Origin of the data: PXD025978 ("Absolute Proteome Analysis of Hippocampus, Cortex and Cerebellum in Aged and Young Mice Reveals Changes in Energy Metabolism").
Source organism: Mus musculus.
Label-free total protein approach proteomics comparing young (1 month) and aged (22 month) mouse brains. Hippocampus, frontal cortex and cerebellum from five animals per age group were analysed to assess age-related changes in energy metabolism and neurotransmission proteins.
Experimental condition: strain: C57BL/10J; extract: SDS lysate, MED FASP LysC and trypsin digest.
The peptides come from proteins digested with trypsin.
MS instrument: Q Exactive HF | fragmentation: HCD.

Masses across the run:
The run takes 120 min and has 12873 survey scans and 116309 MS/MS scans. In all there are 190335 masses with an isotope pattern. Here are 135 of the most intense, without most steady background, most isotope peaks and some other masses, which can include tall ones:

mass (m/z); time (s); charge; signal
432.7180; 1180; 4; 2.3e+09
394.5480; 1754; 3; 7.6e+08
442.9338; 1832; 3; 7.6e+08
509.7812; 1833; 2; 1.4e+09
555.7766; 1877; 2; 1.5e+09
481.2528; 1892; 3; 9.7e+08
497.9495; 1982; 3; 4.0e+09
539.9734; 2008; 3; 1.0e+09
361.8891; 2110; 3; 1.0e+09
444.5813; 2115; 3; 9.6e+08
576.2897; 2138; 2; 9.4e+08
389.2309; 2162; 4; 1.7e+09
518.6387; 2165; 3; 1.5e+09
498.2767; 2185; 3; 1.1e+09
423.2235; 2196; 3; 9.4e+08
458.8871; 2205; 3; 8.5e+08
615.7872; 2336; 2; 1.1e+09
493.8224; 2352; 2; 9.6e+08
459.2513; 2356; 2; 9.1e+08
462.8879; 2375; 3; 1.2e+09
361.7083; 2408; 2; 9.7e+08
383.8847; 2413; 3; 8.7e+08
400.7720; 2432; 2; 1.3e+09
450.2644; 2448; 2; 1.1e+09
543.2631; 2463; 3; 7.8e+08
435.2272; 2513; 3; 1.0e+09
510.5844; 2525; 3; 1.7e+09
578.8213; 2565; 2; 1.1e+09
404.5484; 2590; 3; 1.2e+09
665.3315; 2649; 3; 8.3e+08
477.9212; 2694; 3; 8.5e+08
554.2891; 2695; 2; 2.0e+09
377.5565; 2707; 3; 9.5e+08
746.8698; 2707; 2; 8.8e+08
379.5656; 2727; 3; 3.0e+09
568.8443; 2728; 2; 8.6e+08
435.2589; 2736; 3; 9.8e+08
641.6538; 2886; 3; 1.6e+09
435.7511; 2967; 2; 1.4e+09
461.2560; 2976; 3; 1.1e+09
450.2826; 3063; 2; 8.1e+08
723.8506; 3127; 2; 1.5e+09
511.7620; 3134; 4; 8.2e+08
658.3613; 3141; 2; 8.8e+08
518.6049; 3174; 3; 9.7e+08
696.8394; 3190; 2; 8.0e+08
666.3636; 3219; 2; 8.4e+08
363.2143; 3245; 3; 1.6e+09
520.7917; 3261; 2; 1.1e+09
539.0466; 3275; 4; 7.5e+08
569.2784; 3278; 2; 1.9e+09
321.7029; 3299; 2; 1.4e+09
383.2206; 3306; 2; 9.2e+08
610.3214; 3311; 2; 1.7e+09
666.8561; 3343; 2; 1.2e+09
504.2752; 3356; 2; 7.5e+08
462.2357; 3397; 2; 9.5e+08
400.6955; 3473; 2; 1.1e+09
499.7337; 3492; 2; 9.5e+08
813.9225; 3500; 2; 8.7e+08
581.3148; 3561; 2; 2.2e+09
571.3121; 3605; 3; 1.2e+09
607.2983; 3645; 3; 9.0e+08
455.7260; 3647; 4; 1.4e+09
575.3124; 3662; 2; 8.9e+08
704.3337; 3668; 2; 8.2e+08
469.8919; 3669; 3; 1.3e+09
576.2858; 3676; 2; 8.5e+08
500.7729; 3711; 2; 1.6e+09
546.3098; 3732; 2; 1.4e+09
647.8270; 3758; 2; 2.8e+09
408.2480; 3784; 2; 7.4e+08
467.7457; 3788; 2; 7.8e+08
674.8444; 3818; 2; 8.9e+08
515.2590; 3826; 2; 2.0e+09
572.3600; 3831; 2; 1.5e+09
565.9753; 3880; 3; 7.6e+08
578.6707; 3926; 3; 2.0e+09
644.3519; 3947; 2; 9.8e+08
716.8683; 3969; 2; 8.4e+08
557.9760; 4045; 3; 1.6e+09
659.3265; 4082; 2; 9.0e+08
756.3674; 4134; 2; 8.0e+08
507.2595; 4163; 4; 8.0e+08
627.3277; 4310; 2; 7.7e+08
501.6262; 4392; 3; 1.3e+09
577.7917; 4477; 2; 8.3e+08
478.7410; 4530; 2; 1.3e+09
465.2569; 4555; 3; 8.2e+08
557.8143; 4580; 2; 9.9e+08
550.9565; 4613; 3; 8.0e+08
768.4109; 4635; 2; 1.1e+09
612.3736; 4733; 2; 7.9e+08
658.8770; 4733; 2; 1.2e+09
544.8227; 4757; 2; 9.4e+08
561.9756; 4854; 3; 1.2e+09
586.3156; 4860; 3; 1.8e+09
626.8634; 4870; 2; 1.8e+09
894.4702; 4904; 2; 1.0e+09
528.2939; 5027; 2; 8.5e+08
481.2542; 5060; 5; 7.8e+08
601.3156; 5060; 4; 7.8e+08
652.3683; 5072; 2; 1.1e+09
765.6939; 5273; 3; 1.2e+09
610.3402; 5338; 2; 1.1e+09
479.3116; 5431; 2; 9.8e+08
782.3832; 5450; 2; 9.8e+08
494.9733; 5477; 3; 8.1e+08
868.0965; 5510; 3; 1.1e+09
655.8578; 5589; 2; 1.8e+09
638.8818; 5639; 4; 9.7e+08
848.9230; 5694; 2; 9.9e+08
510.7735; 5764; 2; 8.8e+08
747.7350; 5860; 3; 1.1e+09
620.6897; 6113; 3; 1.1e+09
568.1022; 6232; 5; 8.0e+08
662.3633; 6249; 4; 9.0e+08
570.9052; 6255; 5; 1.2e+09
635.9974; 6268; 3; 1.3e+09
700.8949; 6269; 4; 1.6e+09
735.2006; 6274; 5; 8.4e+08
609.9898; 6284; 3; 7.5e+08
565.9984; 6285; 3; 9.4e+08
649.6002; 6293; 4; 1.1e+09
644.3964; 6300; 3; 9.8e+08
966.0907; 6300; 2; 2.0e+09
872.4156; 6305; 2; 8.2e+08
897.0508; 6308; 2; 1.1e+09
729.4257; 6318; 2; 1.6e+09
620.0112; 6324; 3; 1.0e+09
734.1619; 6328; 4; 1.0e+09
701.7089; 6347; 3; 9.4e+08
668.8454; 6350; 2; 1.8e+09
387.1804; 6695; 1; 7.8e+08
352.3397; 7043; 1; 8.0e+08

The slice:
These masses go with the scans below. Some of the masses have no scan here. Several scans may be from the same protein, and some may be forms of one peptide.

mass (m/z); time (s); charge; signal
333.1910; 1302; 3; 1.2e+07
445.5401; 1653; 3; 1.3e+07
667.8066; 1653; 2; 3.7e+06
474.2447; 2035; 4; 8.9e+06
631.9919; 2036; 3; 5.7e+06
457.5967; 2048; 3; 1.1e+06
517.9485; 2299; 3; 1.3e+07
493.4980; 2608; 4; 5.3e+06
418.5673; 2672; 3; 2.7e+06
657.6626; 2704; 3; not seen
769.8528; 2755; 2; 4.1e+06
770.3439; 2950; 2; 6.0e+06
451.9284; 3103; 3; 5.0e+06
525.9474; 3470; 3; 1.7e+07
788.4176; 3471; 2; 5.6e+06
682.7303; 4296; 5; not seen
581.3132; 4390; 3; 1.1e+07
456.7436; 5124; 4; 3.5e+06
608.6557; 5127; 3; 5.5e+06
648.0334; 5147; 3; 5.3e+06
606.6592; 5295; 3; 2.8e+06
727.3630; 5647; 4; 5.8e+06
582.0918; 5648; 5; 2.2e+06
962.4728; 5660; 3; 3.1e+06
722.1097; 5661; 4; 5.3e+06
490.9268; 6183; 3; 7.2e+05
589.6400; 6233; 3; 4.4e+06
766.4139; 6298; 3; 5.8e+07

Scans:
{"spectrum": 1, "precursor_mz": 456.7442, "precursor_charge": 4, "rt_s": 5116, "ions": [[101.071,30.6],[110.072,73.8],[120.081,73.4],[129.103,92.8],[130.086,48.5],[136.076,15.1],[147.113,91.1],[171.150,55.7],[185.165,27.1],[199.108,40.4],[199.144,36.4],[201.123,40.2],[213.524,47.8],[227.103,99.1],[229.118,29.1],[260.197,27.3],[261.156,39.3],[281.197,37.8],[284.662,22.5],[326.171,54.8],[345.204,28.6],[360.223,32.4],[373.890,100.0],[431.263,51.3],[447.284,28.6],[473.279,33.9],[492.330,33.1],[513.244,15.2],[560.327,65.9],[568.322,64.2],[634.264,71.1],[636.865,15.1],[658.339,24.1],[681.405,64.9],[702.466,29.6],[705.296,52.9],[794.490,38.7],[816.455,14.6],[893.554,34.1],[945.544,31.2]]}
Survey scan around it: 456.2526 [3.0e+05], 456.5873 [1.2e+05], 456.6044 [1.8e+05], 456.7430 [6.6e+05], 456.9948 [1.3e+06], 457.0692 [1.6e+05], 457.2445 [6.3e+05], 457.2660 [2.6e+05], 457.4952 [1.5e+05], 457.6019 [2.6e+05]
Likeliest peptide: KWDTCAPEVILHAVGGK
P(correct): 0.99
From: 3'(2'),5'-bisphosphate nucleotidase 1 (Bpnt1, Q9Z0S1)
Assigned peaks: 110.07: immonium H, 129.10: y_1-18, 130.09: y_1-17, 147.11: y_1, 199.11: internal-PE-28, 201.12: internal-EV-28, 227.10: internal-PE, 229.12: internal-EV, 261.16: y_3, 284.66: y_6^2, 326.17: internal-PEV, 360.22: y_4, 373.89: y_11^3, 431.26: y_5, 447.28: y_9^2, 513.24: b_4-18, 560.33: y_11^2, 568.32: y_6, 634.26: b_5, 681.41: y_7, 705.30: b_6, 794.49: y_8, 893.55: y_9

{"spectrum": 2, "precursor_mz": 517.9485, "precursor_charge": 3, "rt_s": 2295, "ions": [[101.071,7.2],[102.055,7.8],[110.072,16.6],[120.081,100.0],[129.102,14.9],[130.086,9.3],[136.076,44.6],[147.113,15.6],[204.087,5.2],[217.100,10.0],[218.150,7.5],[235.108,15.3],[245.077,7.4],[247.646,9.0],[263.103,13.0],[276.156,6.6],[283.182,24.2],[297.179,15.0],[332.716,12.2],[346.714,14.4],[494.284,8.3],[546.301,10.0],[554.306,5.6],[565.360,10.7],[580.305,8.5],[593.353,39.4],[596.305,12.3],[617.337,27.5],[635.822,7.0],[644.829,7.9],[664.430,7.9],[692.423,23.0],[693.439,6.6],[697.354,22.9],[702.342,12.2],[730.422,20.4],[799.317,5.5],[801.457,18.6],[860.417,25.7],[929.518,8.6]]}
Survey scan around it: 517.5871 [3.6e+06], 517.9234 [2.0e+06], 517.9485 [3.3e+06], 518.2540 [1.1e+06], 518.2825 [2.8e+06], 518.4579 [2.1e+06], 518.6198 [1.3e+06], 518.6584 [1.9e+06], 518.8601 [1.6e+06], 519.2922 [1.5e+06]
Likeliest peptide: HRLSVVYTNTYAK
P(correct): 0.99
From: Disintegrin and metalloproteinase domain-containing protein 22 (Adam22, Q9R1V6)
Assigned peaks: 110.07: immonium H, 129.10: y_1-18, 130.09: y_1-17, 136.08: immonium Y, 147.11: y_1, 218.15: y_2, 235.11: internal-YA, 247.65: b_4^2, 276.16: b_2-18, 297.18: b_5^2, 346.71: b_6^2, 494.28: b_4, 565.36: a_5, 593.35: b_5, 596.31: y_5, 664.43: a_6, 692.42: b_6, 697.35: y_6, 860.42: y_7
Probable co-eluting peptide: FDETEQALANERK, 3+, precursor 517.59. Ions: 263.10: b_2, 546.30: y_4, 617.34: y_5, 730.42: y_6, 801.46: y_7, 929.52: y_8

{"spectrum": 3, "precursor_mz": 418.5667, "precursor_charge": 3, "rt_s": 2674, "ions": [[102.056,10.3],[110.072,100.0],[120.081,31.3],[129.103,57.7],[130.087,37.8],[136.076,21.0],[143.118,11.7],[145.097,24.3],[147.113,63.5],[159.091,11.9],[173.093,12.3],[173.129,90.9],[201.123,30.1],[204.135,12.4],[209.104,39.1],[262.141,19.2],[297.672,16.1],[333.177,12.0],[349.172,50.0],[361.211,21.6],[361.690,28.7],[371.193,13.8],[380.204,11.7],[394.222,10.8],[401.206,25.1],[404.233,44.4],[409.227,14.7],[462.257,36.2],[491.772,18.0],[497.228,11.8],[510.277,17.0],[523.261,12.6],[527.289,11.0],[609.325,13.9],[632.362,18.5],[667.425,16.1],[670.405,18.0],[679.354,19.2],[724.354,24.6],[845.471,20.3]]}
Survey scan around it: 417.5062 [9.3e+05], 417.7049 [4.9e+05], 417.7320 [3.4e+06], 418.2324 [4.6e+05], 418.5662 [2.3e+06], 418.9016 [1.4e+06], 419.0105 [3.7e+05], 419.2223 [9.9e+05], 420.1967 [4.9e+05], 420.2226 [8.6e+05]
Likeliest peptide: SLAHNVGIISDK
P(correct): 0.99
From: Disintegrin and metalloproteinase domain-containing protein 22 (Adam22, Q9R1V6)
Assigned peaks: 110.07: immonium H, 129.10: y_1-18, 130.09: y_1-17, 147.11: y_1, 173.13: a_2, 201.12: b_2, 209.10: internal-AH, 262.14: y_2, 349.17: y_3, 462.26: y_4, 491.77: y_9^2, 523.26: b_5, 527.29: y_10^2, 632.36: y_6, 679.35: b_7, 845.47: y_8

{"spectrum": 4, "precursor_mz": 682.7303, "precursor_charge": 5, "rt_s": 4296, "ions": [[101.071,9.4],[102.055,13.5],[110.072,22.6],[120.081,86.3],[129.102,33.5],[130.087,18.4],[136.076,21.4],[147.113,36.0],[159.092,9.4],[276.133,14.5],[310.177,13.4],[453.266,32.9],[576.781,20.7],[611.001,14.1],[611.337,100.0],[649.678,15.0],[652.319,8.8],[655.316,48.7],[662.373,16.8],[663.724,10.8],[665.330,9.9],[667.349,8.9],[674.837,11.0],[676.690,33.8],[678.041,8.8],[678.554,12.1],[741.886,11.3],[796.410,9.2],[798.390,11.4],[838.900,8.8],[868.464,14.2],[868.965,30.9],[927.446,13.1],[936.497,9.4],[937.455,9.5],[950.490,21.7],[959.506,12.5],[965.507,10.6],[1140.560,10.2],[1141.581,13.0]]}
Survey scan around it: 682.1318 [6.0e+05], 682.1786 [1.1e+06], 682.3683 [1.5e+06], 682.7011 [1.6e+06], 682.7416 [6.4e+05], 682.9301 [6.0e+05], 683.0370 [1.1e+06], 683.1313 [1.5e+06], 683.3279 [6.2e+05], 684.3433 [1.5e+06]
Likeliest peptide: no reliable match

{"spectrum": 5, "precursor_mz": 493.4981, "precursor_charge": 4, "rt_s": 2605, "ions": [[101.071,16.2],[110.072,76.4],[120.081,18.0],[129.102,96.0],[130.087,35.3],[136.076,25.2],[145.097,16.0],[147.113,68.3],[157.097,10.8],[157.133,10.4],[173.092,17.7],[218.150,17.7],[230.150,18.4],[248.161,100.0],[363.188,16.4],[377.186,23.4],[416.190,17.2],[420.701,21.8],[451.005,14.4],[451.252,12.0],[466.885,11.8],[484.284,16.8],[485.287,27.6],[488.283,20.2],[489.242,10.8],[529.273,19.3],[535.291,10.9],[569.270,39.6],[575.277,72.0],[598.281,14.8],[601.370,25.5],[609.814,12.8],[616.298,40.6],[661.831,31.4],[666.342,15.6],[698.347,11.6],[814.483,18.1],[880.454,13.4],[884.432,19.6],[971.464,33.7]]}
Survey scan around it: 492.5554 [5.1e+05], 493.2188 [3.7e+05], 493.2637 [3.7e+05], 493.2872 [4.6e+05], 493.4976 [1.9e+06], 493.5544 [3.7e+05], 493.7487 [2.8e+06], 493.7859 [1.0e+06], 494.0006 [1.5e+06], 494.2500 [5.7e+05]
Likeliest peptide: RSN[+0.9840]GLSHSWSERIPDTK
P(correct): 0.95
From: Disintegrin and metalloproteinase domain-containing protein 22 (Adam22, Q9R1V6)
Assigned peaks: 110.07: immonium H, 129.10: y_1-18, 130.09: y_1-17, 147.11: y_1, 173.09: y_3-18^2, 230.15: y_2-18, 248.16: y_2, 363.19: y_3, 377.19: b_7^2, 416.19: b_4, 420.70: b_8^2, 466.89: b_12^3, 489.24: precursor-17^4, 529.27: b_5, 575.28: b_15^3, 609.81: y_10^2

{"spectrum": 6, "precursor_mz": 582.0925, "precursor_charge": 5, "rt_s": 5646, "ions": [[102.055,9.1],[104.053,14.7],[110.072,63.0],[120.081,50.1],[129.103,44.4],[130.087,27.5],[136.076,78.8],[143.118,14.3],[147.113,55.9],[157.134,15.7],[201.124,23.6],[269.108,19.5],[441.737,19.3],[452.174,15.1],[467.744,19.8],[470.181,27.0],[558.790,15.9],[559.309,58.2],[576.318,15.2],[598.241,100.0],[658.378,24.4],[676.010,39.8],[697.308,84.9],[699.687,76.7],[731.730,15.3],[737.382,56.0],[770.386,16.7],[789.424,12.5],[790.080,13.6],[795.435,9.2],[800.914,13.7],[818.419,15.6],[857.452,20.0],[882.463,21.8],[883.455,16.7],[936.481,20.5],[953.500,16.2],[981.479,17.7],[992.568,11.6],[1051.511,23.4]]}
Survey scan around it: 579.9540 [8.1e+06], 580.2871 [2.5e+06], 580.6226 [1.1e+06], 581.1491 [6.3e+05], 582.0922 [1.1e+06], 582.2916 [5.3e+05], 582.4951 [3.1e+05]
Likeliest peptide: HMNSAGVLAALRNYEYYASHVPESVK
P(correct): 0.99
From: 3'(2'),5'-bisphosphate nucleotidase 1 (Bpnt1, Q9Z0S1)
Assigned peaks: 102.06: immonium E, 104.05: immonium M, 110.07: immonium H, 129.10: y_1-18, 130.09: y_1-17, 136.08: immonium Y, 147.11: y_1, 269.11: b_2, 441.74: y_8^2, 452.17: b_4-18, 470.18: b_4, 558.79: y_10^2, 559.31: y_5, 598.24: b_6, 658.38: y_6, 676.01: y_17^3, 697.31: b_7, 699.69: y_18^3, 737.38: y_19^3, 795.44: y_7, 882.46: y_8, 936.48: y_9-17, 953.50: y_9

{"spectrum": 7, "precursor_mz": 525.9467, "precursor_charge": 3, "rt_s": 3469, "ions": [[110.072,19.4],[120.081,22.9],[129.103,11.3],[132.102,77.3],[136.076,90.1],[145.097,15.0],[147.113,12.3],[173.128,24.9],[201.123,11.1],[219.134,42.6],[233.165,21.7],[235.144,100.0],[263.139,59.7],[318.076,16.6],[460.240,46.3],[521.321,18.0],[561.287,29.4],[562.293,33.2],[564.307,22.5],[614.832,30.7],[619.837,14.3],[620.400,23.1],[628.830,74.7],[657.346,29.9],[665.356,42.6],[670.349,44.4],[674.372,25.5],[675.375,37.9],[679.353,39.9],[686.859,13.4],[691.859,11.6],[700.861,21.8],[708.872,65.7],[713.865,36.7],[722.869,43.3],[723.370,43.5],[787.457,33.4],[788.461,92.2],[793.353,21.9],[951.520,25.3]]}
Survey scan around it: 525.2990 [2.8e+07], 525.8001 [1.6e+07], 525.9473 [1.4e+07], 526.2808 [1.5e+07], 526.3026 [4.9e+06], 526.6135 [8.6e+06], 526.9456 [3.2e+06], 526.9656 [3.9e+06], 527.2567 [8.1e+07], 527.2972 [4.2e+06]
Likeliest peptide: TAGRQSARLWETSI
P(correct): 0.90
From: Disintegrin and metalloproteinase domain-containing protein 22 (Adam22, Q9R1V6)
Assigned peaks: 132.10: y_1, 145.10: a_2, 201.12: y_2-18, 219.13: y_2, 564.31: b_10^2, 628.83: b_11^2, 665.36: y_11-17^2, 670.35: b_12-18^2, 679.35: b_12^2, 713.87: b_13-18^2, 722.87: b_13^2, 723.37: b_13^2 iso1

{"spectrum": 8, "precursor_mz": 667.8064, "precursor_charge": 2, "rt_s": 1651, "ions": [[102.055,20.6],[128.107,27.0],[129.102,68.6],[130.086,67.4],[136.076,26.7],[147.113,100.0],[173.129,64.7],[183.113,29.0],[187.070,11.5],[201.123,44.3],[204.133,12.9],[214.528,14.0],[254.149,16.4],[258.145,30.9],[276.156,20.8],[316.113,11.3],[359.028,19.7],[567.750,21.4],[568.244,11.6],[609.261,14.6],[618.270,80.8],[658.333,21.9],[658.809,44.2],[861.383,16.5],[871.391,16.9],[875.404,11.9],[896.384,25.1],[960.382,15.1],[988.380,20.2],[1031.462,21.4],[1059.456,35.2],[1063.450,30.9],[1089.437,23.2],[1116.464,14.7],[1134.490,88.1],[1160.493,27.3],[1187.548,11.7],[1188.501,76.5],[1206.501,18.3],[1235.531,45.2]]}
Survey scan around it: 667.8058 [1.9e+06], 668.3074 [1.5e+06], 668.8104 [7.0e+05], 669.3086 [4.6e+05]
Likeliest peptide: VTASDRYCYEK
P(correct): 0.99
From: Disintegrin and metalloproteinase domain-containing protein 22 (Adam22, Q9R1V6)
Assigned peaks: 102.06: immonium E, 129.10: y_1-18, 130.09: y_1-17, 136.08: immonium Y, 147.11: y_1, 173.13: a_2, 183.11: b_2-18, 201.12: b_2, 254.15: b_3-18, 258.15: y_2-18, 276.16: y_2, 567.75: y_9^2, 609.26: y_10-18^2, 618.27: y_10^2, 658.81: precursor-18^2, 861.38: y_6, 896.38: b_8, 1031.46: a_9, 1059.46: b_9, 1063.45: y_8, 1134.49: y_9, 1188.50: b_10, 1235.53: y_10

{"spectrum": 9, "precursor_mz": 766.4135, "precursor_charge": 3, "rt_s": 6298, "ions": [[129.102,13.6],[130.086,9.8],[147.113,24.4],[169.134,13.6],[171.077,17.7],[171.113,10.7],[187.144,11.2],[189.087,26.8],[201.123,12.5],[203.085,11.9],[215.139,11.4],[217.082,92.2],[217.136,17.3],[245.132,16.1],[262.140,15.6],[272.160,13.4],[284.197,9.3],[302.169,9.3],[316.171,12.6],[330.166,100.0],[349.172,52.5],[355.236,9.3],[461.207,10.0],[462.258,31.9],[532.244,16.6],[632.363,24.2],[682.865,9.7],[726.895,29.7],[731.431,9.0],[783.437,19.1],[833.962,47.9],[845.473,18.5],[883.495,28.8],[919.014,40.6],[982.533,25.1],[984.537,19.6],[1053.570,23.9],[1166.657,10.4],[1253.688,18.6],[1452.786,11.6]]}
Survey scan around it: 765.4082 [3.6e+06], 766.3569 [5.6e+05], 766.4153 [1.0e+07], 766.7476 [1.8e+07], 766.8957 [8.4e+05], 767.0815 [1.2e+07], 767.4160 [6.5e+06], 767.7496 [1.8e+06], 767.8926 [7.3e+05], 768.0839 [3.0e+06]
Compared with scan 3, the neutral mass is about 1043.54 Da heavier. Shared peaks include that scan's y_1, y_2, y_3, y_4, y_6 and y_8.
Likeliest peptide: TDLMAVTLAQSLAHNVGIISDK
P(correct): 0.99
From: Disintegrin and metalloproteinase domain-containing protein 22 (Adam22, Q9R1V6)
Assigned peaks: 129.10: y_1-18, 130.09: y_1-17, 147.11: y_1, 171.11: internal-AV, 187.14: internal-TL-28, 189.09: a_2, 201.12: internal-VT, 203.09: internal-MA, 215.14: internal-TL, 217.08: b_2, 217.14: internal-LM-28, 245.13: internal-LM, 262.14: y_2, 272.16: internal-AVT, 284.20: internal-GII, 302.17: a_3, 316.17: internal-LMA, 330.17: b_3, 349.17: y_3, 461.21: b_4, 462.26: y_4, 532.24: b_5, 632.36: y_6, 682.87: y_13-17^2, 726.90: y_14^2, 731.43: y_7, 783.44: y_15^2, 833.96: y_16^2, 845.47: y_8, 883.50: y_17^2, 919.01: y_18^2, 982.53: y_9, 984.54: y_19^2, 1053.57: y_10, 1166.66: y_11, 1253.69: y_12, 1452.79: y_14

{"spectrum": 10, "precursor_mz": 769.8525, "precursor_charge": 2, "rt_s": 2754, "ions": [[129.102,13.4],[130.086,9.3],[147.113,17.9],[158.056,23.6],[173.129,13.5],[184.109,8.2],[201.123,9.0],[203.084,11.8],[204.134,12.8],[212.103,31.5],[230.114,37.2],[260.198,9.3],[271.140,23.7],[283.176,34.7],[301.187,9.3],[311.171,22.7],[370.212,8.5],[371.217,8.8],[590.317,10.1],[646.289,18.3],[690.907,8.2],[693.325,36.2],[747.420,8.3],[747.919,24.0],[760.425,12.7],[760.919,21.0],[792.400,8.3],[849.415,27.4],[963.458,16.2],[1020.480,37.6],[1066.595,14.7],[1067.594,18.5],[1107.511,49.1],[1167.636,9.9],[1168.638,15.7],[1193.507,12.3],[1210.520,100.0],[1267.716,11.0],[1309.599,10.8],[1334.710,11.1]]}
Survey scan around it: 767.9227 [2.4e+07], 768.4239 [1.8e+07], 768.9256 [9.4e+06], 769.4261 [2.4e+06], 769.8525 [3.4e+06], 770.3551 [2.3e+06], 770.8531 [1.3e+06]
Likeliest peptide: AGTVCSGNGVCSNELK
P(correct): 0.99
From: Disintegrin and metalloproteinase domain-containing protein 22 (Adam22, Q9R1V6)
Assigned peaks: 129.10: y_1-18, 130.09: y_1-17, 147.11: y_1, 173.13: internal-TV-28, 201.12: internal-TV, 203.08: internal-VC, 212.10: b_3-18, 230.11: b_3, 260.20: y_2, 271.14: internal-NGV, 311.17: b_4-18, 590.32: y_5, 646.29: y_13-18^2, 693.33: y_6, 792.40: y_7, 849.42: y_8, 963.46: y_9, 1020.48: y_10, 1107.51: y_11, 1210.52: y_12, 1309.60: y_13

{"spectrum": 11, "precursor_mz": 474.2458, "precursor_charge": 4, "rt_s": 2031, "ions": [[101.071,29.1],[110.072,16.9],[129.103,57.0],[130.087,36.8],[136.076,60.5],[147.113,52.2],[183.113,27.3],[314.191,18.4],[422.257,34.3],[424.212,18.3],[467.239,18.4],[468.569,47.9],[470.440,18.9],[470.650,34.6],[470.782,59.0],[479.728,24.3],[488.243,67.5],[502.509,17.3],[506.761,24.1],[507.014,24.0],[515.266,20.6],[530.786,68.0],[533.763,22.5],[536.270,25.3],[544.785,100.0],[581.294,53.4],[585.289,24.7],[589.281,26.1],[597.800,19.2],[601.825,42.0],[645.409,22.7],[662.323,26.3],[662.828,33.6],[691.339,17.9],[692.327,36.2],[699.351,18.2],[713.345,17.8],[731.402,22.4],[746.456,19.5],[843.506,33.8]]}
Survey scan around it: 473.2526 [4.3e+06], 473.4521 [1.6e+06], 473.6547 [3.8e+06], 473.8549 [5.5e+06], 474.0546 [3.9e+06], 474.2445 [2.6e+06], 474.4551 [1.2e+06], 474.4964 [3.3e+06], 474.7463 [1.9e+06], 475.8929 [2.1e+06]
Likeliest peptide: NYREQRQLPQGDYVK
P(correct): 0.90
From: Disintegrin and metalloproteinase domain-containing protein 22 (Adam22, Q9R1V6)
Assigned peaks: 101.07: immonium Q, 129.10: y_1-18, 130.09: y_1-17, 136.08: immonium Y, 147.11: y_1, 424.21: b_6^2, 479.73: b_7-17^2, 488.24: b_7^2, 536.27: b_8-17^2, 544.79: b_8^2, 581.29: y_5, 691.34: y_6-18, 692.33: y_6-17

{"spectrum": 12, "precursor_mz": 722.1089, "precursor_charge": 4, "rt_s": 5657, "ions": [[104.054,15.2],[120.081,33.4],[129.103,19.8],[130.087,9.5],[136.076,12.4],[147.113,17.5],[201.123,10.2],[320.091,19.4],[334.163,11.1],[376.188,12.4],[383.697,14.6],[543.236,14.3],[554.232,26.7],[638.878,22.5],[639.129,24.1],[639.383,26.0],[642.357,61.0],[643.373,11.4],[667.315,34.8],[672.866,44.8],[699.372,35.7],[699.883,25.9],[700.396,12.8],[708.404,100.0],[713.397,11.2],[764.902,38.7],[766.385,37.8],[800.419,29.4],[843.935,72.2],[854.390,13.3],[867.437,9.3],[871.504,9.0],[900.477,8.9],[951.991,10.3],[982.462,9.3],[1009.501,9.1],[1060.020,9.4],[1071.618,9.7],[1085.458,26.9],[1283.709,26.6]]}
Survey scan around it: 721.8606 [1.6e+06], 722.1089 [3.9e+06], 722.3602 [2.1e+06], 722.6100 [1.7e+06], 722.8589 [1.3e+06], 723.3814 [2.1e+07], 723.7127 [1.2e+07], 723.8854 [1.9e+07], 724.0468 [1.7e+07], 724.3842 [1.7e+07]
Likeliest peptide: SHSNQLVTDCISAMNPDTVLRVGGAGNK isolated at M+1
P(correct): 0.99
From: 3'(2'),5'-bisphosphate nucleotidase 1 (Bpnt1, Q9Z0S1)
Assigned peaks: 104.05: immonium M, 129.10: y_1-18, 130.09: y_1-17, 147.11: y_1, 201.12: internal-VT, 320.09: internal-TDC, 334.16: b_6^2, 383.70: b_7^2, 543.24: b_10^2, 554.23: b_5, 642.36: y_13^2, 667.32: b_6, 699.37: y_14^2, 764.90: y_15^2, 766.39: b_7, 800.42: y_16^2, 843.94: y_17^2, 867.44: b_8, 871.50: y_9, 900.48: y_18^2, 951.99: y_19^2, 982.46: b_9, 1009.50: y_20^2, 1060.02: y_21^2, 1071.62: y_11, 1085.46: b_10, 1283.71: y_13

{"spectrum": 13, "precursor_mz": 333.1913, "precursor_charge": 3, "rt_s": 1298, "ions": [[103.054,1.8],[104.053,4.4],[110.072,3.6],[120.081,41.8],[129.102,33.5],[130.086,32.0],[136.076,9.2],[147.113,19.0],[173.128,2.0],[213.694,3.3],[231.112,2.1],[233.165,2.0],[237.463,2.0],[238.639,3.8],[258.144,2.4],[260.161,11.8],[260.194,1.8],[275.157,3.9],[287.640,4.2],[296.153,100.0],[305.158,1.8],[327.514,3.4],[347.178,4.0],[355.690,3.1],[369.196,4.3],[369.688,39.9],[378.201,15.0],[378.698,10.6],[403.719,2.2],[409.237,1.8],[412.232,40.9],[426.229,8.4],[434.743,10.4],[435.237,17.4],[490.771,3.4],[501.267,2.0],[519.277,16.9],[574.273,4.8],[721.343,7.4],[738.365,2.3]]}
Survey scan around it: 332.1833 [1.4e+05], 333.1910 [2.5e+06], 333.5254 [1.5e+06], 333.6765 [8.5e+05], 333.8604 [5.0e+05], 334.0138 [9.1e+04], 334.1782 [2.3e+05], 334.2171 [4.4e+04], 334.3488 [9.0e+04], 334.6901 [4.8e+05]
Likeliest peptide: YRRDFIK
P(correct): 0.70
From: Disintegrin and metalloproteinase domain-containing protein 22 (Adam22, Q9R1V6), if the peptide is right
Assigned peaks: 120.08: immonium F, 129.10: y_1-18, 130.09: y_1-17, 136.08: immonium Y, 147.11: y_1, 238.64: b_3^2, 260.19: y_2, 287.64: b_4-17^2, 296.15: b_4^2, 327.51: precursor-17^3, 369.69: b_5^2, 409.24: y_6-17^2, 426.23: b_6^2, 574.27: b_4-17, 721.34: b_5-17, 738.37: b_5

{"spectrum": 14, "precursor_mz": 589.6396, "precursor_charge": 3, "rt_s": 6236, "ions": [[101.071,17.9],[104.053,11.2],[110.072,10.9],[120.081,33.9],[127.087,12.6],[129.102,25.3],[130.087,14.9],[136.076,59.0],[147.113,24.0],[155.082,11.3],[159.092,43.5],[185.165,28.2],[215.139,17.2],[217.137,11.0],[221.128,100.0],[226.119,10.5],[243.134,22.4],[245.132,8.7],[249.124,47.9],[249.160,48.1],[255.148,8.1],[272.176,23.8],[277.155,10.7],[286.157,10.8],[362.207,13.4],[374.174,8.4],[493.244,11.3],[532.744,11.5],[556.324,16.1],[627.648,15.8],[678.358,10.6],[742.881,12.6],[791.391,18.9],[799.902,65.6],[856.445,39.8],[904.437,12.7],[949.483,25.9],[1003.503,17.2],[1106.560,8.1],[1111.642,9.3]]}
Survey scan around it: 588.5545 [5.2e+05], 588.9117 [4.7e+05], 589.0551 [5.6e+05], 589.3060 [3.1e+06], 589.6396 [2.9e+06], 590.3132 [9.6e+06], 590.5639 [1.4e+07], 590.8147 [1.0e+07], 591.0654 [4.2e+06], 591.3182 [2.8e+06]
Likeliest peptide: YIELMIVNDHLMFK isolated at M+1
P(correct): 0.80
From: Disintegrin and metalloproteinase domain-containing protein 22 (Adam22, Q9R1V6), if the peptide is right
Assigned peaks: 104.05: immonium M, 110.07: immonium H, 120.08: immonium F, 129.10: y_1-18, 130.09: y_1-17, 136.08: immonium Y, 147.11: y_1, 249.16: a_2, 277.16: b_2, 374.17: internal-ELM, 493.24: y_8-18^2, 904.44: y_7, 1003.50: y_8

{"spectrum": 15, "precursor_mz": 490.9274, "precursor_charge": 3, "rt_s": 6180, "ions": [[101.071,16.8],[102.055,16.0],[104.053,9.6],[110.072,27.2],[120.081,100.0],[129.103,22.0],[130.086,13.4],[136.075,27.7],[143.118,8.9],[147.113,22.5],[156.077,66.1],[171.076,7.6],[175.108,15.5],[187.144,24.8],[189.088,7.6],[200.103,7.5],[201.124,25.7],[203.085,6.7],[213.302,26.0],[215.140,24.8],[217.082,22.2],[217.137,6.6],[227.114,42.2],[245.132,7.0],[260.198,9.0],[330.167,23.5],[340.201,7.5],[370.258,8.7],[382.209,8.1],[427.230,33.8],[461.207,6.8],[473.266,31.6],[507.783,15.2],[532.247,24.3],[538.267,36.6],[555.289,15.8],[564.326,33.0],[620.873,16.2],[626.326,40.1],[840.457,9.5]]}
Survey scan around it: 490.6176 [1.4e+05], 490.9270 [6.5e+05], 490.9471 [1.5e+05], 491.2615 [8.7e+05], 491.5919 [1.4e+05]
Relative to scan 9, the neutral mass is about 826.46 Da lighter. Shared peaks include scan 9's b_2, b_3, b_4 and b_5. Moved by the same mass: that scan's y_9 to 156.08 (y_1 here), y_10 to 227.11 (y_2 here), y_11 to 340.20 (y_3 here), y_12 to 427.23 (y_4 here), y_14 to 626.33 (y_6 here).
Likeliest peptide: TDLMAVTLAQSLAH
P(correct): 0.99
From: Disintegrin and metalloproteinase domain-containing protein 22 (Adam22, Q9R1V6)
Assigned peaks: 101.07: immonium Q, 104.05: immonium M, 110.07: immonium H, 156.08: y_1, 187.14: internal-TL-28, 189.09: a_2, 200.10: internal-AQ, 201.12: internal-VT, 203.09: internal-MA, 215.14: internal-TL, 217.08: b_2, 217.14: internal-LM-28, 227.11: y_2, 245.13: internal-LM, 330.17: b_3, 340.20: y_3, 427.23: y_4, 461.21: b_4, 532.25: b_5, 538.27: y_5-17, 555.29: y_5, 626.33: y_6, 840.46: y_8

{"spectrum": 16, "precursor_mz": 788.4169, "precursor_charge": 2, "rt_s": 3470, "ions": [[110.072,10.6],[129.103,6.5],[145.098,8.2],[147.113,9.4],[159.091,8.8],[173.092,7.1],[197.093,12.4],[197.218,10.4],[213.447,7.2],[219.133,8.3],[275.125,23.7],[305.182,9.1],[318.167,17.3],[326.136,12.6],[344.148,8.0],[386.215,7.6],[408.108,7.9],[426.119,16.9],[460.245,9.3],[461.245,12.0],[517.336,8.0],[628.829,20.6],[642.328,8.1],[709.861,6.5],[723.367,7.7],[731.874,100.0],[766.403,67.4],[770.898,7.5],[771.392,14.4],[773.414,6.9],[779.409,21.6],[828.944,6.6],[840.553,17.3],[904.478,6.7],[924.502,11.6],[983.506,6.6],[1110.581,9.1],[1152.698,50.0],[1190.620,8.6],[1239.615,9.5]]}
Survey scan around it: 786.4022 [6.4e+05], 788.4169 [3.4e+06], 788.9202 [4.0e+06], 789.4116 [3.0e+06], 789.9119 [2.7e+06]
Likeliest peptide: TAGRQSARLWETSI
P(correct): 0.90
From: Disintegrin and metalloproteinase domain-containing protein 22 (Adam22, Q9R1V6)
Assigned peaks: 145.10: a_2, 159.09: immonium W, 173.09: b_2, 219.13: y_2, 386.22: b_4, 628.83: b_11^2, 779.41: precursor-18^2, 924.50: b_9-17, 1110.58: b_10-17, 1190.62: y_10, 1239.62: b_11-17

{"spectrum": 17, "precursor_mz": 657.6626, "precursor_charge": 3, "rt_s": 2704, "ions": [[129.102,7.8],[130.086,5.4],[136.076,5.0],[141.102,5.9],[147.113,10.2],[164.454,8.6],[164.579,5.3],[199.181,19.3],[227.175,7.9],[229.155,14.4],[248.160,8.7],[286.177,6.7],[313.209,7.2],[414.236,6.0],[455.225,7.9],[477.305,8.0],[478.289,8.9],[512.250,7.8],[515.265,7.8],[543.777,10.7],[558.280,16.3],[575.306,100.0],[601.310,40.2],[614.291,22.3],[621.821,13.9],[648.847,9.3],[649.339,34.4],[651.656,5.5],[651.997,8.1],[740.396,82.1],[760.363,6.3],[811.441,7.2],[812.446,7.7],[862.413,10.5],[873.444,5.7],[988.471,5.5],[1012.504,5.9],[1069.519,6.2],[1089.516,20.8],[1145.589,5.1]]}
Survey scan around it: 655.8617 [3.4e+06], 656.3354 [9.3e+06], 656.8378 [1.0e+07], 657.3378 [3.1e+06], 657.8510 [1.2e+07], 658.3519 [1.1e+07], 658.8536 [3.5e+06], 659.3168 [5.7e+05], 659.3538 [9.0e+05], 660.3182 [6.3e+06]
Likeliest peptide: RSN[+0.9840]GLSHSWSERIPDTK
P(correct): 0.40
From: Disintegrin and metalloproteinase domain-containing protein 22 (Adam22, Q9R1V6), if the peptide is right
Assigned peaks: 129.10: y_1-18, 130.09: y_1-17, 147.11: y_1, 248.16: y_2, 512.25: b_5-17, 651.66: precursor-18^3, 652.00: precursor-17^3, 862.41: b_15^2

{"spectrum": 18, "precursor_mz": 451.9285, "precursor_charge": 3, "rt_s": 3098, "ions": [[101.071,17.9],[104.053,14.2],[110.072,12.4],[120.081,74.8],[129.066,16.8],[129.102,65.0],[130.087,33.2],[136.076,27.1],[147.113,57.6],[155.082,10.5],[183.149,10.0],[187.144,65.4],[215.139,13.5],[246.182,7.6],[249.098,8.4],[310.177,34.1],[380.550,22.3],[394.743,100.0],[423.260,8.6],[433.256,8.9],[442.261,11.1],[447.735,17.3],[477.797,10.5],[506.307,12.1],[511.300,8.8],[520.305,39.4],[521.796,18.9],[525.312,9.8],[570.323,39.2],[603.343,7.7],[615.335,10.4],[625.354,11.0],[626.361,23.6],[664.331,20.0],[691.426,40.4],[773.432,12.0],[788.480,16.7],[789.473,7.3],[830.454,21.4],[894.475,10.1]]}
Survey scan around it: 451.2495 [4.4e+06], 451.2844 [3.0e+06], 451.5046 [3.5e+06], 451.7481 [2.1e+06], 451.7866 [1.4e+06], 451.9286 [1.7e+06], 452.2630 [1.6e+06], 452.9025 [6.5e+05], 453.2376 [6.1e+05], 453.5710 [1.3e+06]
Likeliest peptide: unassigned

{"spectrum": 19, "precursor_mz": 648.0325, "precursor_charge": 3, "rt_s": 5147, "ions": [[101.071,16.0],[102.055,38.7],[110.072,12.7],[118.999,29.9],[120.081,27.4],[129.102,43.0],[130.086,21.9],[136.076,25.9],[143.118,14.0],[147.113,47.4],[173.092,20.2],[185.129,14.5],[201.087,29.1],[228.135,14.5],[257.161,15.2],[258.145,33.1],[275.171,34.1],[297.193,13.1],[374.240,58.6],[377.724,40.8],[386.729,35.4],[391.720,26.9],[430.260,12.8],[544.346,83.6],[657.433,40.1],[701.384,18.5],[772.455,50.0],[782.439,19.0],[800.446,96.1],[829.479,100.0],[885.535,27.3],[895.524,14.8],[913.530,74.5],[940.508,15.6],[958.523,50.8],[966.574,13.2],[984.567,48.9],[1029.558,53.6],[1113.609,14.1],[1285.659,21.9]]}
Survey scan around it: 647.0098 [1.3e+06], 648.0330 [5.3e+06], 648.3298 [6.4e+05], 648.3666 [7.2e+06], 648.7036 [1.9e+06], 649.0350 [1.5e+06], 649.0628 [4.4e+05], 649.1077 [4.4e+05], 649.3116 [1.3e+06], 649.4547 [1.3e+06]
Likeliest peptide: AGTIVRCVIAEGDLGIVQK
P(correct): 0.98
From: 3'(2'),5'-bisphosphate nucleotidase 1 (Bpnt1, Q9Z0S1)
Assigned peaks: 101.07: a_2, 102.06: immonium E, 129.10: y_1-18, 130.09: y_1-17, 147.11: y_1, 173.09: internal-AE-28, 185.13: internal-IA, 201.09: internal-AE, 228.14: internal-VQ, 257.16: y_2-18, 258.15: y_2-17, 275.17: y_2, 374.24: y_3, 377.72: y_7-18^2, 386.73: y_7^2, 391.72: b_8-18^2, 544.35: y_5, 657.43: y_6, 701.38: b_7, 772.46: y_7, 782.44: b_8-18, 800.45: b_8, 829.48: y_8, 885.54: a_9, 895.52: b_9-18, 913.53: b_9, 940.51: y_9-18, 958.52: y_9, 984.57: b_10, 1029.56: y_10, 1113.61: b_11, 1285.66: b_13

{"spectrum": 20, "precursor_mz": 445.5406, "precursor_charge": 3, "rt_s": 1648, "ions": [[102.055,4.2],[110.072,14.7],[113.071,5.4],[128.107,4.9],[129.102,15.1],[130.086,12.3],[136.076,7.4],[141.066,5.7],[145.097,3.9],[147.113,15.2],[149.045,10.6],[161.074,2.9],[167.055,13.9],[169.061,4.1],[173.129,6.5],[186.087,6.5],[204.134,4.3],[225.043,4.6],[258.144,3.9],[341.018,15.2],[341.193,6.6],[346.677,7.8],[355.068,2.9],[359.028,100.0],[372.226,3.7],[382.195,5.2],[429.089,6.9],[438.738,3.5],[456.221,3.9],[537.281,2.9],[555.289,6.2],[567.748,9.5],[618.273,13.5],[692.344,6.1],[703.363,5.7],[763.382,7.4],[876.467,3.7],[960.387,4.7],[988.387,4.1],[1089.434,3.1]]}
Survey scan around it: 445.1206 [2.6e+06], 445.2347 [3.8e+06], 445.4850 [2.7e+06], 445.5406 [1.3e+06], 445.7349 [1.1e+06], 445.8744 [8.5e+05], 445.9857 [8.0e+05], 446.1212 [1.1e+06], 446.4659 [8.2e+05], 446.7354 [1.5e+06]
The same neutral mass as scan 8, at another charge and at about the same time. The peaks in common include that scan's y_1, y_9^2 and y_10^2.
Likeliest peptide: VTASDRYCYEK
P(correct): 0.90
From: Disintegrin and metalloproteinase domain-containing protein 22 (Adam22, Q9R1V6)
Assigned peaks: 102.06: immonium E, 129.10: y_1-18, 130.09: y_1-17, 136.08: immonium Y, 147.11: y_1, 173.13: a_2, 258.14: y_2-18, 567.75: y_9^2, 618.27: y_10^2
Probable co-eluting peptide: ANIRNM[+15.9949]SVIAHVDHGK, 4+, precursor 445.23. Ions: 186.09: b_2, 204.13: y_2, 341.19: y_3, 456.22: y_4, 555.29: y_5, 692.34: y_6, 763.38: y_7, 876.47: y_8

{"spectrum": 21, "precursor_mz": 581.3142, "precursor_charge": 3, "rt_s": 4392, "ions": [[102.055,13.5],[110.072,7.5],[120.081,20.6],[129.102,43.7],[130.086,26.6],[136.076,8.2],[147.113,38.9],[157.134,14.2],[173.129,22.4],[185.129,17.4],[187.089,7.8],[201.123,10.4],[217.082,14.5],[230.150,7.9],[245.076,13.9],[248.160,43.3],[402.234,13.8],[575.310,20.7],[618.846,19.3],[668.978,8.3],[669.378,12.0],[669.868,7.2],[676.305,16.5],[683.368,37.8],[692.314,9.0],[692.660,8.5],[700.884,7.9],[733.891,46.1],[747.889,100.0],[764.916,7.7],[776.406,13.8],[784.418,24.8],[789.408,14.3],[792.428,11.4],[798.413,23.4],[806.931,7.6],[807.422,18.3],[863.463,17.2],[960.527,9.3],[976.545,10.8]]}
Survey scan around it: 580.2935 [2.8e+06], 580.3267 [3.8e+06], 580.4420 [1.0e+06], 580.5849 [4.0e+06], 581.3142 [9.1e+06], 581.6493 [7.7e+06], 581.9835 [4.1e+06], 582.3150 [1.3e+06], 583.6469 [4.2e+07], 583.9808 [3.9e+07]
Likeliest peptide: [-17.0265]-QLLRFPRNVEEETK
P(correct): 0.90
From: Disintegrin and metalloproteinase domain-containing protein 22 (Adam22, Q9R1V6)
Assigned peaks: 102.06: immonium E, 120.08: immonium F, 129.10: y_1-18, 130.09: y_1-17, 147.11: y_1, 230.15: y_2-18, 248.16: y_2, 575.31: precursor-18^3, 618.85: b_10^2, 683.37: b_11^2, 747.89: b_12^2, 789.41: b_13-18^2, 798.41: b_13^2

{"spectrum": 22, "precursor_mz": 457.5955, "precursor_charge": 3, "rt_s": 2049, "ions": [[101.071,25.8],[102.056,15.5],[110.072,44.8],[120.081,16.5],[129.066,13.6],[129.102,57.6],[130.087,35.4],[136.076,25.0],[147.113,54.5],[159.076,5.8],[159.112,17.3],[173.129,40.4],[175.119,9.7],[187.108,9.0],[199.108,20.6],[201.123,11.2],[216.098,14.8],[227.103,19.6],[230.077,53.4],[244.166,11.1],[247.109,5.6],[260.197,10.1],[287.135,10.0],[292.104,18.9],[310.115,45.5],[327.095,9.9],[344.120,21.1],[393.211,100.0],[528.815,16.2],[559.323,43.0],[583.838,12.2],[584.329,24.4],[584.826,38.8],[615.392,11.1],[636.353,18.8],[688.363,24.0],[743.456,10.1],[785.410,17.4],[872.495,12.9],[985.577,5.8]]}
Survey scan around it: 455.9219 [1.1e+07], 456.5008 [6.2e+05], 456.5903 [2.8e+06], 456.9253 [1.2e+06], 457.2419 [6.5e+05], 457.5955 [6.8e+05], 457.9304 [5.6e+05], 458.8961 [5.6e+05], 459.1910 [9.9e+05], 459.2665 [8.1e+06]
Likeliest peptide: VSQALEQQARIK
P(correct): 0.99
From: Bone marrow stromal antigen 2 (Bst2, Q8R2Q8)
Assigned peaks: 101.07: immonium Q, 102.06: immonium E, 129.10: y_1-18, 130.09: y_1-17, 147.11: y_1, 159.11: a_2, 187.11: b_2, 260.20: y_2, 287.14: internal-SQA, 528.82: y_9^2, 583.84: y_10-18^2, 584.33: y_10-17^2, 615.39: y_5, 636.35: y_11^2, 743.46: y_6, 872.50: y_7, 985.58: y_8

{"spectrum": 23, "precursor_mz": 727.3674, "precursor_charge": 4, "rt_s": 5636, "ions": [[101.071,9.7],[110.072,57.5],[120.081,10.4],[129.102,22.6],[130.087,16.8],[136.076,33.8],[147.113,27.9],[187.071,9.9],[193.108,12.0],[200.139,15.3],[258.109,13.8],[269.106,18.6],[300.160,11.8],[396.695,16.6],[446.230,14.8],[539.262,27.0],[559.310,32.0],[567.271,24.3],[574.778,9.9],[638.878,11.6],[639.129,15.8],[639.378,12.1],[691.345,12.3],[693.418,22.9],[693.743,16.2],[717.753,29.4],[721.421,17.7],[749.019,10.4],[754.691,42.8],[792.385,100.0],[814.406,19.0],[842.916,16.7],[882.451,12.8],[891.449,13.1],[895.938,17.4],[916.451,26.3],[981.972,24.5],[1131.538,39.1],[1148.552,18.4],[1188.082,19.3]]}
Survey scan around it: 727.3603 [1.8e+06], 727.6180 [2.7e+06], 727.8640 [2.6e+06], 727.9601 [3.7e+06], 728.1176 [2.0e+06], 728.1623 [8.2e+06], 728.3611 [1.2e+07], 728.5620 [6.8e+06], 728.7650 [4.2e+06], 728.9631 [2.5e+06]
Same neutral mass as scan 6, in a different charge state and at about the same time. The peaks in common include that scan's b_2, y_1 and y_5.
Likeliest peptide: HMNSAGVLAALRNYEYYASHVPESVK
P(correct): 0.60
From: 3'(2'),5'-bisphosphate nucleotidase 1 (Bpnt1, Q9Z0S1), if the peptide is right
Assigned peaks: 110.07: immonium H, 129.10: y_1-18, 130.09: y_1-17, 136.08: immonium Y, 147.11: y_1, 269.11: b_2, 396.70: b_8-18^2, 559.31: y_5, 792.39: b_8-18, 814.41: b_15^2, 895.94: b_16^2

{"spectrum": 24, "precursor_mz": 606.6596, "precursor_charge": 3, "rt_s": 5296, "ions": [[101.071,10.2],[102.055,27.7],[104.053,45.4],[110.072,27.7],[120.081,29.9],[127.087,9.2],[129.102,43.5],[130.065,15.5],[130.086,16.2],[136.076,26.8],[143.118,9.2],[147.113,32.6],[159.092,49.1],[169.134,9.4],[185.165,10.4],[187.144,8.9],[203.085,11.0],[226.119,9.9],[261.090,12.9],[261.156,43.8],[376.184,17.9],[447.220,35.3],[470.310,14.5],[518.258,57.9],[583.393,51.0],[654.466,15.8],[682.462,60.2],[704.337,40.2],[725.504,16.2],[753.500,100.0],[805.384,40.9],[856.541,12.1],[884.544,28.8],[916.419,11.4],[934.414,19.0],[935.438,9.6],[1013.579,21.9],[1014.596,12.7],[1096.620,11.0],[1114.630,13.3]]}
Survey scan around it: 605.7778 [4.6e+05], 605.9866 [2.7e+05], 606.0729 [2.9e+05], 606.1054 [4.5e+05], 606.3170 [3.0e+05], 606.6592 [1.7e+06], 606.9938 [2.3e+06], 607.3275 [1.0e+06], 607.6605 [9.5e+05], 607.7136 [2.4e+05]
Likeliest peptide: TRIVLVAMETWAADNK
P(correct): 0.99
From: Disintegrin and metalloproteinase domain-containing protein 22 (Adam22, Q9R1V6)
Assigned peaks: 102.06: immonium E, 104.05: immonium M, 129.10: y_1-18, 130.09: y_1-17, 147.11: y_1, 159.09: immonium W, 203.09: internal-AM, 261.09: internal-ME, 261.16: y_2, 376.18: y_3, 447.22: y_4, 470.31: b_4, 518.26: y_5, 583.39: b_5, 654.47: a_6, 682.46: b_6, 704.34: y_6, 725.50: a_7, 753.50: b_7, 805.38: y_7, 856.54: a_8, 884.54: b_8, 916.42: y_8-18, 1013.58: b_9, 1096.62: b_10-18, 1114.63: b_10

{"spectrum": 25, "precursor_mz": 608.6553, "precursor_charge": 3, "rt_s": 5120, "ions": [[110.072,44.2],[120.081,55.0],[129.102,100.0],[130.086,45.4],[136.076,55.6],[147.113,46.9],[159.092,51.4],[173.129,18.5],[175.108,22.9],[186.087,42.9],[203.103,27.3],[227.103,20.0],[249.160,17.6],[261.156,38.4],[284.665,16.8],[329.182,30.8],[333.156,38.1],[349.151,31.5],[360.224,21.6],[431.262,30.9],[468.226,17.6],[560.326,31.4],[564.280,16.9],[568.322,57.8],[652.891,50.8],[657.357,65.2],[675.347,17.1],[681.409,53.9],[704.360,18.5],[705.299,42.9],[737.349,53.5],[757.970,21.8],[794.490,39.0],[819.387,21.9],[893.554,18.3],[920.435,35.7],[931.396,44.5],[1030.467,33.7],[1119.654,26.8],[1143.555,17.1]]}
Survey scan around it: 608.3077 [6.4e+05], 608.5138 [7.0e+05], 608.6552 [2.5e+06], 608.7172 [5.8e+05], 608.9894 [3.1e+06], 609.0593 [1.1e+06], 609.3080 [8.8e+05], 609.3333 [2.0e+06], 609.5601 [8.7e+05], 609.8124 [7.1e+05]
The same neutral mass as scan 1, in a different charge state and at about the same time. Shared peaks include that scan's y_4, y_5, y_6, y_6^2, y_7, y_8, y_9 and y_11^2.
Likeliest peptide: KWDTCAPEVILHAVGGK
P(correct): 0.99
From: 3'(2'),5'-bisphosphate nucleotidase 1 (Bpnt1, Q9Z0S1)
Assigned peaks: 110.07: immonium H, 129.10: y_1-18, 130.09: y_1-17, 147.11: y_1, 159.09: immonium W, 227.10: internal-PE, 261.16: y_3, 284.67: y_6^2, 360.22: y_4, 431.26: y_5, 560.33: y_11^2, 568.32: y_6, 681.41: y_7, 705.30: b_6, 794.49: y_8, 893.55: y_9, 931.40: b_8, 1030.47: b_9, 1119.65: y_11, 1143.56: b_10

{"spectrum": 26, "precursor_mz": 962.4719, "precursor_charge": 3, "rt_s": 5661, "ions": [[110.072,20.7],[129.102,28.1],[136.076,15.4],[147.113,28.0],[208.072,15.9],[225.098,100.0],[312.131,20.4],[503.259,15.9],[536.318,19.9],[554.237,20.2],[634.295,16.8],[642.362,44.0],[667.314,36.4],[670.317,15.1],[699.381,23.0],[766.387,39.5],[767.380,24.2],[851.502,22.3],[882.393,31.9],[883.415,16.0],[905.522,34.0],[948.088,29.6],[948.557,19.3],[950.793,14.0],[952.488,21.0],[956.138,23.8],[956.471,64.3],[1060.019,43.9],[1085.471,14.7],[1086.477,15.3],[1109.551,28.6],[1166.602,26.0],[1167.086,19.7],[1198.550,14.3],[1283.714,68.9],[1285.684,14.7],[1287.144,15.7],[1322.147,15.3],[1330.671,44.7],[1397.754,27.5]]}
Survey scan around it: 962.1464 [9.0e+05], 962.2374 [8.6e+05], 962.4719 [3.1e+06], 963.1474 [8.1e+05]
Likeliest peptide: SHSNQLVTDCISAMNPDTVLRVGGAGNK isolated at M+1
P(correct): 0.90
From: 3'(2'),5'-bisphosphate nucleotidase 1 (Bpnt1, Q9Z0S1)
Assigned peaks: 110.07: immonium H, 129.10: y_1-18, 147.11: y_1, 225.10: b_2, 312.13: b_3, 503.26: y_6, 536.32: y_11^2, 554.24: b_5, 634.30: b_12-18^2, 642.36: y_13^2, 667.31: b_6, 699.38: y_14^2, 766.39: b_7, 956.14: precursor-18^3, 956.47: precursor-17^3, 1060.02: y_21^2, 1085.47: b_10, 1086.48: b_10 iso1, 1109.55: y_22^2, 1198.55: b_11, 1283.71: y_13, 1287.14: y_25^2, 1322.15: y_26-17^2, 1330.67: y_26^2, 1397.75: y_14

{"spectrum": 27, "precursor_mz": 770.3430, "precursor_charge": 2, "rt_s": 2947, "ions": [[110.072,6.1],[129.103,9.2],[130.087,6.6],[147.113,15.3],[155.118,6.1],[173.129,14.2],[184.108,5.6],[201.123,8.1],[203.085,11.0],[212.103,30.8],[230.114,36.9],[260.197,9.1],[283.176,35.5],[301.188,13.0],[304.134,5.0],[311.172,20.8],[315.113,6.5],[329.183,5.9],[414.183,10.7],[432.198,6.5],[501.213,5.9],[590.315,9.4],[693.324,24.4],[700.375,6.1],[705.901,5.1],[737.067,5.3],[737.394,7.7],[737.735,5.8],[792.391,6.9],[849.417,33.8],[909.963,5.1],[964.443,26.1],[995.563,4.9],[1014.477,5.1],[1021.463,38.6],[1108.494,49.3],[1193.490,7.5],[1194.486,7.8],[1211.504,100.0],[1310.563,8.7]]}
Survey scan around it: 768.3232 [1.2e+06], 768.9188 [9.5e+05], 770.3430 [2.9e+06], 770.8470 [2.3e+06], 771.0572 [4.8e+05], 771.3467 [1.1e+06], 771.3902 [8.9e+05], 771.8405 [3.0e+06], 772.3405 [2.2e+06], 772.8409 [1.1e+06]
Against scan 10, the neutral mass is about 0.98 Da heavier. Shared peaks include scan 10's b_3, y_1, y_2, y_5, y_6, y_7 and y_8. Shifted by that mass: that scan's y_9 to 964.44, y_10 to 1021.46, y_11 to 1108.49, y_12 to 1211.50, y_13 to 1310.56.
Likeliest peptide: AGTVCSGN[+0.9840]GVCSNELK
P(correct): 0.99
From: Disintegrin and metalloproteinase domain-containing protein 22 (Adam22, Q9R1V6)
Assigned peaks: 129.10: y_1-18, 130.09: y_1-17, 147.11: y_1, 173.13: internal-TV-28, 201.12: internal-TV, 203.09: internal-VC, 212.10: b_3-18, 230.11: b_3, 260.20: y_2, 301.19: a_4, 304.13: internal-TVC, 311.17: b_4-18, 329.18: b_4, 414.18: b_5-18, 501.21: b_6-18, 590.32: y_5, 693.32: y_6, 792.39: y_7, 849.42: y_8, 964.44: y_9, 1021.46: y_10, 1108.49: y_11, 1193.49: y_12-18, 1194.49: y_12-17, 1211.50: y_12, 1310.56: y_13

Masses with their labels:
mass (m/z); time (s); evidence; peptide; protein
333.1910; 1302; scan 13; YRRDFIK (uncertain); Adam22, if the peptide is right
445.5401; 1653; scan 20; VTASDRYCYEK; Adam22
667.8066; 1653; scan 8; VTASDRYCYEK; Adam22
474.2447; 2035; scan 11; NYREQRQLPQGDYVK; Adam22
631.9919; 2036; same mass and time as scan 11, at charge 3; NYREQRQLPQGDYVK; Adam22
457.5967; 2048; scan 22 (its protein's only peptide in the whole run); VSQALEQQARIK; Bst2 (rests on one peptide)
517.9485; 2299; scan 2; HRLSVVYTNTYAK; Adam22
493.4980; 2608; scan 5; RSN[+0.9840]GLSHSWSERIPDTK; Adam22
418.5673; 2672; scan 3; SLAHNVGIISDK; Adam22
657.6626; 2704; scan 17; RSN[+0.9840]GLSHSWSERIPDTK (only a guess); Adam22, if the peptide is right
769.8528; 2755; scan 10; AGTVCSGNGVCSNELK; Adam22
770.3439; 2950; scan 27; AGTVCSGN[+0.9840]GVCSNELK; Adam22
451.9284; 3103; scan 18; not assigned; -
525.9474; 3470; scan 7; TAGRQSARLWETSI; Adam22
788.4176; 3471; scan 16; TAGRQSARLWETSI; Adam22
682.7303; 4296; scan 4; not assigned; -
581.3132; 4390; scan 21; [-17.0265]-QLLRFPRNVEEETK; Adam22
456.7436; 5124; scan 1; KWDTCAPEVILHAVGGK; Bpnt1
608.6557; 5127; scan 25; KWDTCAPEVILHAVGGK; Bpnt1
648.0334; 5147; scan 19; AGTIVRCVIAEGDLGIVQK; Bpnt1
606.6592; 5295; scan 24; TRIVLVAMETWAADNK; Adam22
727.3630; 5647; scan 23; HMNSAGVLAALRNYEYYASHVPESVK (uncertain); Bpnt1, if the peptide is right
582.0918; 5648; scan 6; HMNSAGVLAALRNYEYYASHVPESVK; Bpnt1
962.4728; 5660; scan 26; SHSNQLVTDCISAMNPDTVLRVGGAGNK isolated at M+1; Bpnt1
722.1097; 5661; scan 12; SHSNQLVTDCISAMNPDTVLRVGGAGNK isolated at M+1; Bpnt1
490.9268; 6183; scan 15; TDLMAVTLAQSLAH; Adam22
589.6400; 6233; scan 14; YIELMIVNDHLMFK isolated at M+1 (uncertain); Adam22, if the peptide is right
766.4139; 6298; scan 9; TDLMAVTLAQSLAHNVGIISDK; Adam22

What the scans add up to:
- Scans 1, 6, 12, 19, 25 and 26: 4 peptides of 3'(2'),5'-bisphosphate nucleotidase 1 (Bpnt1, Q9Z0S1). These scans cover residues 22-40, 197-224, 245-261 and 278-303 of its 308 residues. Scan 23 may belong here too.
- Scans 2, 3, 5, 7, 8, 9, 10, 11, 15, 16, 20, 21, 24 and 27: 11 peptides of Disintegrin and metalloproteinase domain-containing protein 22 (Adam22, Q9R1V6). These scans cover residues 224-237, 253-265, 281-296, 361-382, 560-570, 682-697, 760-774, 801-817 and 891-904 of its 904 residues. Scans 13, 14 and 17 may belong here too.